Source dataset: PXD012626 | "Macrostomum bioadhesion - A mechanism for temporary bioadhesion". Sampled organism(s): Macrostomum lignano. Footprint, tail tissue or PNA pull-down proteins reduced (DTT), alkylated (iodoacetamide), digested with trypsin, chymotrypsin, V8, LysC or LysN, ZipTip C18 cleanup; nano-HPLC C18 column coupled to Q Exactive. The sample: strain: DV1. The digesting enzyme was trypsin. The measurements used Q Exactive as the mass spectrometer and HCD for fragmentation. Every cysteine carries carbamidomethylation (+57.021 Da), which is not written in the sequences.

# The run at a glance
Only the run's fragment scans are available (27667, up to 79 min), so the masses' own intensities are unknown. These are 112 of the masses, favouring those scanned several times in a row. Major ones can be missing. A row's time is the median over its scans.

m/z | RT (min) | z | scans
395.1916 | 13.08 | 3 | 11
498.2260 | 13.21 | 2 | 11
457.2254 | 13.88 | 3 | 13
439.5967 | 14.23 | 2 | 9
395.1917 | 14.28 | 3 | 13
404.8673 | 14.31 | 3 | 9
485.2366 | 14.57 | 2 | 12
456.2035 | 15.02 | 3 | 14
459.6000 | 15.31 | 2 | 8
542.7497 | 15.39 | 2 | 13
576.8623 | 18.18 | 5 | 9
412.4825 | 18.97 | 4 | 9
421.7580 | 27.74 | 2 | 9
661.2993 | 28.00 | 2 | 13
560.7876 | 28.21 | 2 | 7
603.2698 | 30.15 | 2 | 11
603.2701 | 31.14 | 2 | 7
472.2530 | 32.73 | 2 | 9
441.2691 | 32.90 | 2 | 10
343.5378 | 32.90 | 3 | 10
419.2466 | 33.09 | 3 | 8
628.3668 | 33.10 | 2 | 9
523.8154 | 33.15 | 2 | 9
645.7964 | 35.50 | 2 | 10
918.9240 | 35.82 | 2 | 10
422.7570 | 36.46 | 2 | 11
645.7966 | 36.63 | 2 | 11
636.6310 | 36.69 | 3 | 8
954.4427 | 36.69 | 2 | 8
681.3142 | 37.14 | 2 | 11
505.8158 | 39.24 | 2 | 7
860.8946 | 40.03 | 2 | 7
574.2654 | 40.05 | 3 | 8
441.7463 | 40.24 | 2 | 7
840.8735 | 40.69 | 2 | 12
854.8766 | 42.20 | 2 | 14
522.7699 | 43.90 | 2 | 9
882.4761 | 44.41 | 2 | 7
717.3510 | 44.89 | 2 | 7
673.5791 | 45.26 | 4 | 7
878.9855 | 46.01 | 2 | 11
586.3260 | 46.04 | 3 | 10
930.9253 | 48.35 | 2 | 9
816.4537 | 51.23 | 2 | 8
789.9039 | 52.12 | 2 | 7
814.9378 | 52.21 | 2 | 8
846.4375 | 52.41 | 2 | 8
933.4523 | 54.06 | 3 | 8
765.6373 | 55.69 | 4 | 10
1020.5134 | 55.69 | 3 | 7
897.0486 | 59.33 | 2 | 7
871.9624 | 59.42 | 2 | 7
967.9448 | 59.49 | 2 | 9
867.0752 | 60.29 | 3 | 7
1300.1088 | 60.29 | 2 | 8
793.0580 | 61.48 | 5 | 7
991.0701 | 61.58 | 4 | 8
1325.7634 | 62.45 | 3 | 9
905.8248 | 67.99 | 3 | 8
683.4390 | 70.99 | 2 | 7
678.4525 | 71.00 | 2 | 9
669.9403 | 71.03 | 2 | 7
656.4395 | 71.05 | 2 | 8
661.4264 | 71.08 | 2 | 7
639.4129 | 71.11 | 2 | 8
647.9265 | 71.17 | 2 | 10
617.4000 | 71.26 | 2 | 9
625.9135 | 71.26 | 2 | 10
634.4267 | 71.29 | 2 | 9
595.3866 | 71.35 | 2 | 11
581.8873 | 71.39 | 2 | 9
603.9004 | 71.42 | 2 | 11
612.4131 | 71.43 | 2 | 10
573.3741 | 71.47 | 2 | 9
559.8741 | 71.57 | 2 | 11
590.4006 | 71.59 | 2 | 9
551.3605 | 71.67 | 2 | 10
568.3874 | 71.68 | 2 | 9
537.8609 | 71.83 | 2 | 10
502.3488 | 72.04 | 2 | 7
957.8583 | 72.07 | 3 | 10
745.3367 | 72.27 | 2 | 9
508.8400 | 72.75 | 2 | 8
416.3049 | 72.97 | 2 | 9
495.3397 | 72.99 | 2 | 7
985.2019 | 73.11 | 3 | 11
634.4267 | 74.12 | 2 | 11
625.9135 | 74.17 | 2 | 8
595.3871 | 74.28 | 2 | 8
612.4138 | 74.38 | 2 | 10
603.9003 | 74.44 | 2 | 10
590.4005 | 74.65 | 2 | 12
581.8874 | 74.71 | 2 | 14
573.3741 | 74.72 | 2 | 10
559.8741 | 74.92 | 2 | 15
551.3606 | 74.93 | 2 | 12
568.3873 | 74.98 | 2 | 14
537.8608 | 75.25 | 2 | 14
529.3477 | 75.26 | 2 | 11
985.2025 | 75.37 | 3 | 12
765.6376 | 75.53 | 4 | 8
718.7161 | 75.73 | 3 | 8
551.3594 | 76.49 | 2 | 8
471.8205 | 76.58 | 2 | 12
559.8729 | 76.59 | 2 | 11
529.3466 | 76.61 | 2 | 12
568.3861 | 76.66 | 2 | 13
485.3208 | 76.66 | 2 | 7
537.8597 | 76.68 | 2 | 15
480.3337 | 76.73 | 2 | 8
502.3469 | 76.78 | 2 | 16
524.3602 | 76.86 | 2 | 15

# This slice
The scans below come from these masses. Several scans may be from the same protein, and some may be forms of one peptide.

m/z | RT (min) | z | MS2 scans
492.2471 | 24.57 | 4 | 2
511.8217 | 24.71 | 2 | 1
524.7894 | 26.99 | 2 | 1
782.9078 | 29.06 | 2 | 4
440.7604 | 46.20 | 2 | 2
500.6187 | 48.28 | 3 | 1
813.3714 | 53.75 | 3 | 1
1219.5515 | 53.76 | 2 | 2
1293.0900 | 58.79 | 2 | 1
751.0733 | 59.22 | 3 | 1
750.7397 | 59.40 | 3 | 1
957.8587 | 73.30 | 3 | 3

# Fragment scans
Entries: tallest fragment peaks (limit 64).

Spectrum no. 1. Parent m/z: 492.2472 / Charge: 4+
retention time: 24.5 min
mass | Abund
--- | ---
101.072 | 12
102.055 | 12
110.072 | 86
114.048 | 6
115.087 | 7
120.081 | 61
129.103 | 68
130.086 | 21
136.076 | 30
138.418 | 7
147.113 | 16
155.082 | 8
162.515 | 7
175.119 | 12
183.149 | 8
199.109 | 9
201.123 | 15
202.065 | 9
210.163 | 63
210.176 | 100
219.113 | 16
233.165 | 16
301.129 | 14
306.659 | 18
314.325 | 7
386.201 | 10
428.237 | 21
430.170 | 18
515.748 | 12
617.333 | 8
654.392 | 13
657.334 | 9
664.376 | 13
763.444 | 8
Sequence: no peptide assigned

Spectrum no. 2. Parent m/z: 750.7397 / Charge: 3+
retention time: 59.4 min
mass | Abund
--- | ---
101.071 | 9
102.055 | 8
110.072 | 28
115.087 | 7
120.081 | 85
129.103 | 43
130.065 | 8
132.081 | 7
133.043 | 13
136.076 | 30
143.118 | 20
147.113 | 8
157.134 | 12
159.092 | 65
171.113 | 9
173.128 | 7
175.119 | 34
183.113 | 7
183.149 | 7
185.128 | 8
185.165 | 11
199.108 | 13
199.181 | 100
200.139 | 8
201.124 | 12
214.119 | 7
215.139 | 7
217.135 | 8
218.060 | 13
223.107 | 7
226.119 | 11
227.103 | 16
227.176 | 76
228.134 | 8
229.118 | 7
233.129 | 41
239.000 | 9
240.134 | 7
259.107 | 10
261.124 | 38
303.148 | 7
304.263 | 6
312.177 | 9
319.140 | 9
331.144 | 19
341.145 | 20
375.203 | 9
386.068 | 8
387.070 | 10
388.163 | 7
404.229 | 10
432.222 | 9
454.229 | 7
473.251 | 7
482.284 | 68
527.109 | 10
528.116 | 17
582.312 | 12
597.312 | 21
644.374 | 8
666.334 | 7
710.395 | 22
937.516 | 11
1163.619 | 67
Sequence: ILVGGFGLCGIPENLIDGLHR
Certainty: strong, 90%
Other contenders: none close
Protein: 3-oxoacid CoA-transferase (A0A1I8FSW6)
Peaks accounted for: 199.181 [a(2)]; 120.081 [immonium F]; 227.176 [b(2)]; 482.284 [y(4)]; 1163.619 [y(10)]; 175.119 [y(1)]; 110.072 [immonium H]; 710.395 [y(6)]; 597.312 [y(5)]; 341.145 [PEN internal]; 143.118 [GL-CO internal]; 331.144 [GLC internal]; 227.103 [PE internal]; 199.108 [PE-CO internal]; 218.060 [CG internal]; 133.043 [immonium C(cam)]; 201.124 [ID-CO internal]; 582.312 [y(10)++]; 937.516 [y(8)]; 171.113 [GL internal]; 312.177 [y(2)]; 375.203 [GFGL internal]; 319.140 [GGFG internal]; 228.134 [NL internal]; 644.374 [b(7)]; 200.139 [NL-CO internal]; 102.055 [immonium E]; 454.229 [IPEN internal]; 388.163 [GLCG internal]; 214.119 [VGG internal]; 229.118 [ID internal]

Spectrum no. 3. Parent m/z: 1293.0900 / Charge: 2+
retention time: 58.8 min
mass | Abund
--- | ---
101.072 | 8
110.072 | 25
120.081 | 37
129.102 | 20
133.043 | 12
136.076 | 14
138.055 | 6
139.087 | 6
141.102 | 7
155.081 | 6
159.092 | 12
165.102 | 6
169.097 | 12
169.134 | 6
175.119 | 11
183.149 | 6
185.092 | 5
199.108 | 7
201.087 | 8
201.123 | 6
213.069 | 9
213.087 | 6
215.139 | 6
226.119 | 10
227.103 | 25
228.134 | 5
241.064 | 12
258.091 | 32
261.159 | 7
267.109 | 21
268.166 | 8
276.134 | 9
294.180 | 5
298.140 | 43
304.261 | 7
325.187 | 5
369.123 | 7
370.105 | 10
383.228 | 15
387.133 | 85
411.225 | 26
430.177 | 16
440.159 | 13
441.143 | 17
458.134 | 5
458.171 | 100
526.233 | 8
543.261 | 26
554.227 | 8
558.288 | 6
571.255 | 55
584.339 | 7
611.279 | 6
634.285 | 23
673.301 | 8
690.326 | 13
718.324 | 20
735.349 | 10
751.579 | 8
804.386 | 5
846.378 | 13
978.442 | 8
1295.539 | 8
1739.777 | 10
Sequence: CPEALFQPSFLGMESSGIHETTF
Certainty: strong, 90%
Other contenders: none close
Protein: Actin (BOX15_Mlig032221g1, A0A267GD08)
Peaks accounted for: 458.171 [b(4)]; 387.133 [b(3)]; 571.255 [b(5)]; 298.140 [PEA internal]; 120.081 [immonium F]; 258.091 [b(2)]; 543.261 [a(5)]; 411.225 [PEAL internal]; 110.072 [immonium H]; 227.103 [PE internal]; 634.285 [y(5)]; 267.109 [HE internal]; 718.324 [b(6)]; 430.177 [a(4)]; 846.378 [b(7)]; 690.326 [a(6)]; 440.159 [b(4)-H2O]; 133.043 [a(1)]; 1739.777 [y(16)]; 226.119 [QP internal]; 276.134 [FQ internal]; 201.087 [EA internal]; 978.442 [y(9)]; 101.072 [immonium Q]; 1295.539 [y(12)]; 199.108 [PE-CO internal]; 261.159 [LF internal]; 369.123 [b(3)-H2O]; 185.092 [PS internal]; 804.386 [y(7)]

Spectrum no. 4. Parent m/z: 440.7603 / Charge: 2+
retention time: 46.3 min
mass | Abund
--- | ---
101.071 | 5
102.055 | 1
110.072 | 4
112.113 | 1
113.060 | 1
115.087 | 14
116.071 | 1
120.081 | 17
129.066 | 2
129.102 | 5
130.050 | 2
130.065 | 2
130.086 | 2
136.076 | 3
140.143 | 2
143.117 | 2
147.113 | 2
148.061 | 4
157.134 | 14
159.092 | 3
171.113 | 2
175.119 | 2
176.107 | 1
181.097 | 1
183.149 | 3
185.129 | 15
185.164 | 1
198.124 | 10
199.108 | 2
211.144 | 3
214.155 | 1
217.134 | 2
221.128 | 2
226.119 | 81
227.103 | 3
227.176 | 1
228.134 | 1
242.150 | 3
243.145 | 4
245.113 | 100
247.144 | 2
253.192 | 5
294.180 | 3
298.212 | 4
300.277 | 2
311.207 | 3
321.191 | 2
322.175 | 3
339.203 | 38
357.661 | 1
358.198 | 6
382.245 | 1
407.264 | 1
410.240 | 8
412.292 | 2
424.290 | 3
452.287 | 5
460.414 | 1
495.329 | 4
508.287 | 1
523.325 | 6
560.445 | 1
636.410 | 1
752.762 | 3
Sequence: IAIPQLPE
Certainty: strong, 95%
Other contenders: none close
Protein: Glycerophosphocholine phosphodiesterase (A0A1I8I7K7)
Peaks accounted for: 245.113 [y(2)]; 339.203 [IPQ internal]; 185.129 [b(2)]; 157.134 [a(2)]; 410.240 [AIPQ internal]; 523.325 [b(5)]; 358.198 [y(3)]; 452.287 [IPQL internal]; 101.071 [immonium Q]; 148.061 [y(1)]; 495.329 [a(5)]; 298.212 [b(3)]; 227.103 [y(2)-H2O]; 130.050 [y(1)-H2O]; 102.055 [immonium E]; 636.410 [b(6)]

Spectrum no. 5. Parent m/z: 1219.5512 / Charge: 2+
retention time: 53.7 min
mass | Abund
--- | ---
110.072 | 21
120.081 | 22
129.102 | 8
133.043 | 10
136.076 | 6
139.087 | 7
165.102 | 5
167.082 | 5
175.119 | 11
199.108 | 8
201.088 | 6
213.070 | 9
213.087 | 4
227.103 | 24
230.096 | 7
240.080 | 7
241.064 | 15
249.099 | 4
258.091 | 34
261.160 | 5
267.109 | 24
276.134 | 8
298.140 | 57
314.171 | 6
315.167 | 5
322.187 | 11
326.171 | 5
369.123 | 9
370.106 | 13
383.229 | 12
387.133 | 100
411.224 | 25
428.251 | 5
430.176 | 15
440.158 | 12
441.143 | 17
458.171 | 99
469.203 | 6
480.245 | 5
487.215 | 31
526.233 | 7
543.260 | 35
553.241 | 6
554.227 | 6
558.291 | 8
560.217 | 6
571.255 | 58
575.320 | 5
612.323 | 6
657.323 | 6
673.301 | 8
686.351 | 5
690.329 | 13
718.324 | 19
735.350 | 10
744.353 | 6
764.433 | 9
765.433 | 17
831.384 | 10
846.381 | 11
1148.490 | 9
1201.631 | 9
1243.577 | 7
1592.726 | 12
Against scan 3, the neutral mass is about 147.08 Da lighter. Recurring here: scan 3's b(2), b(3), b(4), b(5), b(6) and b(7). Shifted by that mass: scan 3's y(5) to 487.215 (y(4) here), y(7) to 657.323 (y(6) here), y(9) to 831.384 (y(8) here), y(16) to 1592.726 (y(15) here).
Sequence: CPEALFQPSFLGMESSGIHETT
Certainty: very strong, 99%
Other contenders: none close
Protein: Actin (BOX15_Mlig032221g1, A0A267GD08)
Peaks accounted for: 387.133 [b(3)]; 458.171 [b(4)]; 571.255 [b(5)]; 298.140 [PEA internal]; 543.260 [a(5)]; 258.091 [b(2)]; 487.215 [y(4)]; 411.224 [PEAL internal]; 227.103 [PE internal]; 267.109 [HE internal]; 120.081 [immonium F]; 110.072 [immonium H]; 718.324 [b(6)]; 430.176 [a(4)]; 690.329 [a(6)]; 440.158 [b(4)-H2O]; 1592.726 [y(15)]; 846.381 [b(7)]; 133.043 [a(1)]; 831.384 [y(8)]; 1148.490 [y(11)]; 369.123 [b(3)-H2O]; 558.291 [PEALF internal]; 199.108 [PE-CO internal]; 276.134 [FQ internal]; 230.096 [a(2)]; 240.080 [b(2)-H2O]; 201.088 [EA internal]; 657.323 [y(6)]; 469.203 [y(4)-H2O]; 553.241 [b(5)-H2O]; 744.353 [y(7)]; 314.171 [EAL internal]; 686.351 [PEALFQ internal]; 261.160 [LF internal]; 249.099 [HE-H2O internal]

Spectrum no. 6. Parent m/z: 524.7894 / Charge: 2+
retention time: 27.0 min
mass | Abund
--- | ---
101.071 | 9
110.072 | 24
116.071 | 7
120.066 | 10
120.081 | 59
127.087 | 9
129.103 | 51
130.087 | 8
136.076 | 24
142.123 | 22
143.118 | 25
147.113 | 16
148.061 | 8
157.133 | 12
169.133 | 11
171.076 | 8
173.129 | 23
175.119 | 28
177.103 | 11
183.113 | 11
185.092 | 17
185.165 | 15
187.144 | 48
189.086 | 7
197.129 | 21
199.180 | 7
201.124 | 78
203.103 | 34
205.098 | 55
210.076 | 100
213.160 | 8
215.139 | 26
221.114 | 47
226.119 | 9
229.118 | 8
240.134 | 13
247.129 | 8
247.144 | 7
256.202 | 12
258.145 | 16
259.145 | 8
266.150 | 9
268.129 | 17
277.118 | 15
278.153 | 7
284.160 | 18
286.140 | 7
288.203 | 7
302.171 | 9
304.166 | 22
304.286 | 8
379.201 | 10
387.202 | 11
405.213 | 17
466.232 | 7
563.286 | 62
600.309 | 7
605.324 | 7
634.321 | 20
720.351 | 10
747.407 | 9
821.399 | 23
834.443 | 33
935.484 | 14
Sequence: ITSLAPSTMK
Certainty: very strong, 99%
Other contenders: none close
Protein: Actin (BOX15_Mlig032221g1, A0A267GD08)
Peaks accounted for: 563.286 [y(5)]; 129.103 [y(1)-H2O]; 187.144 [a(2)]; 834.443 [y(8)]; 215.139 [b(2)]; 197.129 [b(2)-H2O]; 634.321 [y(6)]; 284.160 [b(3)-H2O]; 268.129 [PST-H2O internal]; 147.113 [y(1)]; 935.484 [y(9)]; 379.201 [y(3)]; 747.407 [y(7)]; 302.171 [b(3)]; 130.087 [y(1)-NH3]; 286.140 [PST internal]; 278.153 [y(2)]; 466.232 [y(4)]

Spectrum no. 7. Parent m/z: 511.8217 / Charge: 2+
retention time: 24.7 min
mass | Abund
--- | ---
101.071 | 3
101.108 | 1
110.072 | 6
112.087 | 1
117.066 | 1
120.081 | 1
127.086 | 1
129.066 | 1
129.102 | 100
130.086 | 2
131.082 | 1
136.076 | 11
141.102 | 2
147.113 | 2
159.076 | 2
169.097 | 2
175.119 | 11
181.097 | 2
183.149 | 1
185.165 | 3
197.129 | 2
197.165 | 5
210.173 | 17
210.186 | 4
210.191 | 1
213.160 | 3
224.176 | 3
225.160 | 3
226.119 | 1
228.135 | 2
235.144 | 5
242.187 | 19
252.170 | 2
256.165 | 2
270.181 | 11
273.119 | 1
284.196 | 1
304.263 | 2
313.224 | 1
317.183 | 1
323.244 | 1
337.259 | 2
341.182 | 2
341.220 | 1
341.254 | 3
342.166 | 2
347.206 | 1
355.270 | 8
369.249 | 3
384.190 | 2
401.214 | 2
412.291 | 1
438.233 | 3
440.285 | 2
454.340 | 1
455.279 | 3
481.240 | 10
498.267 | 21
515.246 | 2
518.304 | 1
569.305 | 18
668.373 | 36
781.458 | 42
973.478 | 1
Sequence: IKIVAPPER
Certainty: very strong, 99%
Other contenders: none close
Protein: Actin (BOX15_Mlig032221g1, A0A267GD08)
Peaks accounted for: 781.458 [y(7)]; 668.373 [y(6)]; 498.267 [y(4)]; 242.187 [b(2)]; 569.305 [y(5)]; 175.119 [y(1)]; 481.240 [y(4)-NH3]; 355.270 [b(3)]; 224.176 [b(2)-H2O]; 185.165 [IV-CO internal]; 341.254 [KIV internal]; 455.279 [y(8)++]; 213.160 [IV internal]; 225.160 [b(2)-NH3]; 169.097 [AP internal]; 337.259 [b(3)-H2O]; 384.190 [y(3)-NH3]; 141.102 [AP-CO internal]; 401.214 [y(3)]; 101.108 [immonium K]; 112.087 [immonium R-NH3]; 412.291 [KIVA internal]; 284.196 [IVA internal]; 454.340 [b(4)]

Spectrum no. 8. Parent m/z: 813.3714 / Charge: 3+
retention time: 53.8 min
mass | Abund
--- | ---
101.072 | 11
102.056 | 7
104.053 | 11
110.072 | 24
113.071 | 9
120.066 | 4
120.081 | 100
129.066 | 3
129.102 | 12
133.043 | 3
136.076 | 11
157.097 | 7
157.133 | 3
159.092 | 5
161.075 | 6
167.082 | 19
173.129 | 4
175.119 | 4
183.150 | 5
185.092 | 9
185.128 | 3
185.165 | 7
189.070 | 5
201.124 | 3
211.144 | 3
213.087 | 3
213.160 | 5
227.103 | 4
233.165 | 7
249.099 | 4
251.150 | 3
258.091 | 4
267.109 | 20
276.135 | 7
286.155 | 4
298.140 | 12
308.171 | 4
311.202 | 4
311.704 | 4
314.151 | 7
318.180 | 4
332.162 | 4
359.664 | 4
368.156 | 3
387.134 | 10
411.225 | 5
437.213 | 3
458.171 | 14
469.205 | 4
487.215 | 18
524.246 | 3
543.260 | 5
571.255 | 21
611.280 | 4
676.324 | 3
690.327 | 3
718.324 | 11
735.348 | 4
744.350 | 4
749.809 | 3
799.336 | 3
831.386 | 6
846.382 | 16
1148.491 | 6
Same neutral mass as scan 5, in a different charge state and at about the same time. Recurring here: scan 5's b(4), b(5), b(6), b(7), y(4), y(7), y(8) and y(11).
Sequence: CPEALFQPSFLGMESSGIHETT
Certainty: very strong, 99%
Other contenders: none close
Protein: Actin (BOX15_Mlig032221g1, A0A267GD08)
Peaks accounted for: 120.081 [immonium F]; 110.072 [immonium H]; 571.255 [b(5)]; 267.109 [HE internal]; 167.082 [PS-H2O internal]; 487.215 [y(4)]; 846.382 [b(7)]; 458.171 [b(4)]; 298.140 [PEA internal]; 718.324 [b(6)]; 104.053 [immonium M]; 101.072 [immonium Q]; 387.134 [b(3)]; 185.092 [PS internal]; 314.151 [PSF-H2O internal]; 157.097 [PS-CO internal]; 276.135 [FQ internal]; 102.056 [y(1)-H2O]; 1148.491 [y(11)]; 831.386 [y(8)]; 161.075 [GM-CO internal]; 189.070 [GM internal]; 411.225 [PEAL internal]; 543.260 [a(5)]; 469.205 [y(4)-H2O]; 258.091 [b(2)]; 120.066 [y(1)]; 249.099 [HE-H2O internal]; 332.162 [PSF internal]; 318.180 [FLG internal]; 227.103 [PE internal]; 744.350 [y(7)]; 308.171 [GIH internal]; 185.128 [AL internal]; 437.213 [GIHE internal]; 133.043 [a(1)]; 368.156 [HET internal]; 157.133 [AL-CO internal]; 690.327 [a(6)]; 251.150 [IH internal]

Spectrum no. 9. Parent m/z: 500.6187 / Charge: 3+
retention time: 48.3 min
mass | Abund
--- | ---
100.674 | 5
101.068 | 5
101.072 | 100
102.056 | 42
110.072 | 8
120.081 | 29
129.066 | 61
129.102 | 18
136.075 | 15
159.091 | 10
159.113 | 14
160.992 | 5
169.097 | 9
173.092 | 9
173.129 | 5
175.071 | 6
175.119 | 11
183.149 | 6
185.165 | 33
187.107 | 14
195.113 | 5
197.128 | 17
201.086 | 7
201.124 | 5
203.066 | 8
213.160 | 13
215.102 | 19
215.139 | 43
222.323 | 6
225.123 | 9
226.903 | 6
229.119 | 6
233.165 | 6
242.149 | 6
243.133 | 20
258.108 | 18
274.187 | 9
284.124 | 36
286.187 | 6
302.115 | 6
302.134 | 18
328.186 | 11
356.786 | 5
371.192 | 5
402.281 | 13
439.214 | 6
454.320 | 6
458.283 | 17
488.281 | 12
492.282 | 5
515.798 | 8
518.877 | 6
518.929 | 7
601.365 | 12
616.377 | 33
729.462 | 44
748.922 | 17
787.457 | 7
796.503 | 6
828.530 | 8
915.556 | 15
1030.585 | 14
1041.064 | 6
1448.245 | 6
Sequence: unknown

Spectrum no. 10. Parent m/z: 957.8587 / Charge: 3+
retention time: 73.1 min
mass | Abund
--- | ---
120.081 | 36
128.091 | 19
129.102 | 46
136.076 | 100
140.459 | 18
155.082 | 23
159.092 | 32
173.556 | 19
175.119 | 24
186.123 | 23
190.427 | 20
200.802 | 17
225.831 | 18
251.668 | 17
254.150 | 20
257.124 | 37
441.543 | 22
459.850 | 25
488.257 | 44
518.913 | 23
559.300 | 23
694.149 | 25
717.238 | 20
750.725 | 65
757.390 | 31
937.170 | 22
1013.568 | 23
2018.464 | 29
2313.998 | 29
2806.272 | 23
Sequence: unassigned

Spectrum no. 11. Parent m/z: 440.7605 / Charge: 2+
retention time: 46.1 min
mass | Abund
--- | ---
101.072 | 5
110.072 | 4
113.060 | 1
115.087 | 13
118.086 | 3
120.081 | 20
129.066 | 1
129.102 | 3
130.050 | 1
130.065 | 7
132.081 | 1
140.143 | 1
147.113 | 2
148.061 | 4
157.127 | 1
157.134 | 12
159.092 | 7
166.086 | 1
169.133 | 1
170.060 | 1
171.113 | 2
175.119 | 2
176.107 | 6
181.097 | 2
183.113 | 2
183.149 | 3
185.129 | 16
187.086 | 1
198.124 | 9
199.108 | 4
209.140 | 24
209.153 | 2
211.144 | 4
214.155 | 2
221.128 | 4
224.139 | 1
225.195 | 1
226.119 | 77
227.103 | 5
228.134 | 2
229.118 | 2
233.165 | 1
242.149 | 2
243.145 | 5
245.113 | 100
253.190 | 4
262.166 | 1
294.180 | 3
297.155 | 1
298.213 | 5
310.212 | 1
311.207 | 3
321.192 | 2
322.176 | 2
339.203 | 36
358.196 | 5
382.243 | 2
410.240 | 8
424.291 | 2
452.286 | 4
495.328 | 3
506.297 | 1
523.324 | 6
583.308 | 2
The same precursor as scan 4 and at about the same time. Shared peaks include that scan's b(2), b(3), b(5), y(1), y(2) and y(3).
Sequence: IAIPQLPE
Certainty: strong, 95%
Other contenders: none close
Protein: Glycerophosphocholine phosphodiesterase (A0A1I8I7K7)
Peaks accounted for: 245.113 [y(2)]; 339.203 [IPQ internal]; 185.129 [b(2)]; 157.134 [a(2)]; 410.240 [AIPQ internal]; 523.324 [b(5)]; 358.196 [y(3)]; 298.213 [b(3)]; 227.103 [y(2)-H2O]; 101.072 [immonium Q]; 148.061 [y(1)]; 452.286 [IPQL internal]; 495.328 [a(5)]; 583.308 [y(5)]; 130.050 [y(1)-H2O]; 506.297 [b(5)-NH3]

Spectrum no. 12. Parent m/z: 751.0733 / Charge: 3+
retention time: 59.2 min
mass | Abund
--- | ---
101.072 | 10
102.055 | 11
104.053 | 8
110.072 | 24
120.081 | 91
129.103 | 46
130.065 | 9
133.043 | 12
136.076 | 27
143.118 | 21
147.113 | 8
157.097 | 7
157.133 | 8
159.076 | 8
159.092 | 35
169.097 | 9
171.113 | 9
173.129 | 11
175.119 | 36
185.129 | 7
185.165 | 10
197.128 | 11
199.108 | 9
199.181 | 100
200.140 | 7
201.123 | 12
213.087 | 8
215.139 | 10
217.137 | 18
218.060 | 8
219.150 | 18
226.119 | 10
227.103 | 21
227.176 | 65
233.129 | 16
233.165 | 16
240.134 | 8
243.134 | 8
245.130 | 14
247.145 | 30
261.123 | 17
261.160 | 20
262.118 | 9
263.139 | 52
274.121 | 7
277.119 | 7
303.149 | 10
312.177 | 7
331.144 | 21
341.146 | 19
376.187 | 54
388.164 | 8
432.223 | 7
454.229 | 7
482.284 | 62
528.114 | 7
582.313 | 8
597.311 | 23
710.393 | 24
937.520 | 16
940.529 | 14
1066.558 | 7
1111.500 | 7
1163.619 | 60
Sequence: ILVGGFGLCGIPENLIDGLHR via the M+1 peak
Certainty: strong, 90%
Other contenders: none close
Protein: 3-oxoacid CoA-transferase (A0A1I8FSW6)
Peaks accounted for: 199.181 [a(2)]; 120.081 [immonium F]; 227.176 [b(2)]; 482.284 [y(4)]; 1163.619 [y(10)]; 129.103 [VG-CO internal]; 175.119 [y(1)]; 710.393 [y(6)]; 110.072 [immonium H]; 597.311 [y(5)]; 227.103 [PE internal]; 143.118 [GL-CO internal]; 331.144 [GLC internal]; 341.146 [PEN internal]; 937.520 [y(8)]; 133.043 [immonium C(cam)]; 102.055 [immonium E]; 199.108 [PE-CO internal]; 171.113 [GL internal]; 262.118 [GGF internal]; 582.313 [y(10)++]; 218.060 [CG internal]; 388.164 [GLCG internal]; 157.097 [VG internal]; 274.121 [LC internal]; 1066.558 [y(9)]; 454.229 [IPEN internal]; 312.177 [y(2)]

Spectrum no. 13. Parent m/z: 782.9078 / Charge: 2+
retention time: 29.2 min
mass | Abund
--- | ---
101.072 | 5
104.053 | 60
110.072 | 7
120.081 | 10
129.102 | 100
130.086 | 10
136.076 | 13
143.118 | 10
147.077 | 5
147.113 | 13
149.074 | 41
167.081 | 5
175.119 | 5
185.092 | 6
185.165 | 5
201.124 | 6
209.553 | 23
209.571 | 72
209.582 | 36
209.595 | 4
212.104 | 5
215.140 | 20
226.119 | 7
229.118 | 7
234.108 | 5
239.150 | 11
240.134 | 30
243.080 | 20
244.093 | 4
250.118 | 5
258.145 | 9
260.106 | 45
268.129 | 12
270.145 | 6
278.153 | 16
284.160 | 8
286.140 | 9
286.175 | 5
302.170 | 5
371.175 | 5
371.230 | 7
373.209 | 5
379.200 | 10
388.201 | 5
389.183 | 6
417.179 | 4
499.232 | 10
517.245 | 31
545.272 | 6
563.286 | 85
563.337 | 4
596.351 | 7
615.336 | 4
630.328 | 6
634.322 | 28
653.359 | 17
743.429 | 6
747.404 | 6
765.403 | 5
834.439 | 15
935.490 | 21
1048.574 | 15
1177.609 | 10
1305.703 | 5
Relative to scan 6, the neutral mass is about 516.24 Da heavier. Recurring here: scan 6's y(1), y(2), y(3), y(5), y(6), y(7), y(8) and y(9).
Sequence: MQKEITSLAPSTMK
Certainty: very strong, 99%
Other contenders: none close
Protein: Actin (BOX15_Mlig032221g1, A0A267GD08)
Peaks accounted for: 129.102 [y(1)-H2O]; 563.286 [y(5)]; 104.053 [immonium M]; 260.106 [b(2)]; 517.245 [b(4)]; 240.134 [KE-H2O internal]; 634.322 [y(6)]; 935.490 [y(9)]; 243.080 [b(2)-NH3]; 215.140 [IT internal]; 653.359 [y(12)++]; 278.153 [y(2)]; 1048.574 [y(10)]; 834.439 [y(8)]; 147.113 [y(1)]; 268.129 [PST-H2O internal]; 379.200 [y(3)]; 130.086 [y(1)-NH3]; 499.232 [b(4)-H2O]; 1177.609 [y(11)]; 258.145 [KE internal]; 286.140 [PST internal]; 284.160 [ITS-H2O internal]; 371.230 [KEI internal]; 201.124 [SL internal]; 747.404 [y(7)]; 185.092 [PS internal]; 545.272 [y(5)-H2O]; 630.328 [b(5)]; 167.081 [PS-H2O internal]; 388.201 [b(3)]; 1305.703 [y(12)]; 101.072 [immonium Q]; 302.170 [ITS internal]; 371.175 [b(3)-NH3]; 373.209 [TSLA internal]; 417.179 [PSTM internal]

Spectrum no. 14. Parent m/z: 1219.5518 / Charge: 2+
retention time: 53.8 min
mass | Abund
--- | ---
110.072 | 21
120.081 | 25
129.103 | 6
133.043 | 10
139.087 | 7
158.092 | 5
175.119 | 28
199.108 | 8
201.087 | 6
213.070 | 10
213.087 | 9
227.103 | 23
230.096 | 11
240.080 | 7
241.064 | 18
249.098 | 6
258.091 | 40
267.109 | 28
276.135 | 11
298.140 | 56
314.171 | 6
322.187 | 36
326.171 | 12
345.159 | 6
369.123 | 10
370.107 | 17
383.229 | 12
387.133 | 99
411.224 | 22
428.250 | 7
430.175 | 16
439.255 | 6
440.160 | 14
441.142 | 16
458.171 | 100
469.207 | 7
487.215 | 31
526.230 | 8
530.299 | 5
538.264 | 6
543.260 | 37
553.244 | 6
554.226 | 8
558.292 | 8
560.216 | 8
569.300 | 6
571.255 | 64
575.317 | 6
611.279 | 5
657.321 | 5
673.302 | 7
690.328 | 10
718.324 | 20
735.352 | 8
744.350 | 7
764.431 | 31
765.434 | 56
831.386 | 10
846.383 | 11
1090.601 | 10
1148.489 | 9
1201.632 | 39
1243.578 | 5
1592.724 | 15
Same precursor as scan 5 and at about the same time. Shared peaks include scan 5's b(6), b(7), y(4), y(6), y(7), y(8), y(11) and y(15).
Sequence: CPEALFQPSFLGMESSGIHETT
Certainty: very strong, 99%
Other contenders: none close
Protein: Actin (BOX15_Mlig032221g1, A0A267GD08)
Peaks accounted for: 458.171 [b(4)]; 387.133 [b(3)]; 571.255 [b(5)]; 298.140 [PEA internal]; 258.091 [b(2)]; 543.260 [a(5)]; 487.215 [y(4)]; 267.109 [HE internal]; 120.081 [immonium F]; 227.103 [PE internal]; 411.224 [PEAL internal]; 110.072 [immonium H]; 718.324 [b(6)]; 430.175 [a(4)]; 1592.724 [y(15)]; 440.160 [b(4)-H2O]; 276.135 [FQ internal]; 846.383 [b(7)]; 230.096 [a(2)]; 133.043 [a(1)]; 369.123 [b(3)-H2O]; 690.328 [a(6)]; 831.386 [y(8)]; 1148.489 [y(11)]; 558.292 [PEALF internal]; 199.108 [PE-CO internal]; 240.080 [b(2)-H2O]; 744.350 [y(7)]; 469.207 [y(4)-H2O]; 553.244 [b(5)-H2O]; 201.087 [EA internal]; 249.098 [HE-H2O internal]; 314.171 [EAL internal]; 657.321 [y(6)]

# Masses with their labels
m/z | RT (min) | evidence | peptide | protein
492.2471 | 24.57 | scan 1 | unassigned | -
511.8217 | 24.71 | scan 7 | IKIVAPPER | Actin (A0A267GD08)
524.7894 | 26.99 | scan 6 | ITSLAPSTMK | Actin (A0A267GD08)
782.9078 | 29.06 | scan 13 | MQKEITSLAPSTMK | Actin (A0A267GD08)
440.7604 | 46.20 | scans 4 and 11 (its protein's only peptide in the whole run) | IAIPQLPE | Glycerophosphocholine phosphodiesterase (A0A1I8I7K7) (rests on one peptide)
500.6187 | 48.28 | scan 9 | unassigned | -
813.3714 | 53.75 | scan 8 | CPEALFQPSFLGMESSGIHETT | Actin (A0A267GD08)
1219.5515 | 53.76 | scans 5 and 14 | CPEALFQPSFLGMESSGIHETT | Actin (A0A267GD08)
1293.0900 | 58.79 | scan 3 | CPEALFQPSFLGMESSGIHETTF | Actin (A0A267GD08)
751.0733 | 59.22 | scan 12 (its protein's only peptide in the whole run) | ILVGGFGLCGIPENLIDGLHR via the M+1 peak | 3-oxoacid CoA-transferase (A0A1I8FSW6) (rests on one peptide)
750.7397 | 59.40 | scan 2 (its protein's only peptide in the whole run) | ILVGGFGLCGIPENLIDGLHR | 3-oxoacid CoA-transferase (A0A1I8FSW6) (rests on one peptide)
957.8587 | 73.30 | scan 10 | unassigned | -

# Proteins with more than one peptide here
- Scans 3, 5, 6, 7, 8, 13 and 14: 5 peptides of Actin (BOX15_Mlig032221g1, A0A267GD08). These scans cover residues 288-310 and 344-366 of its 406 residues.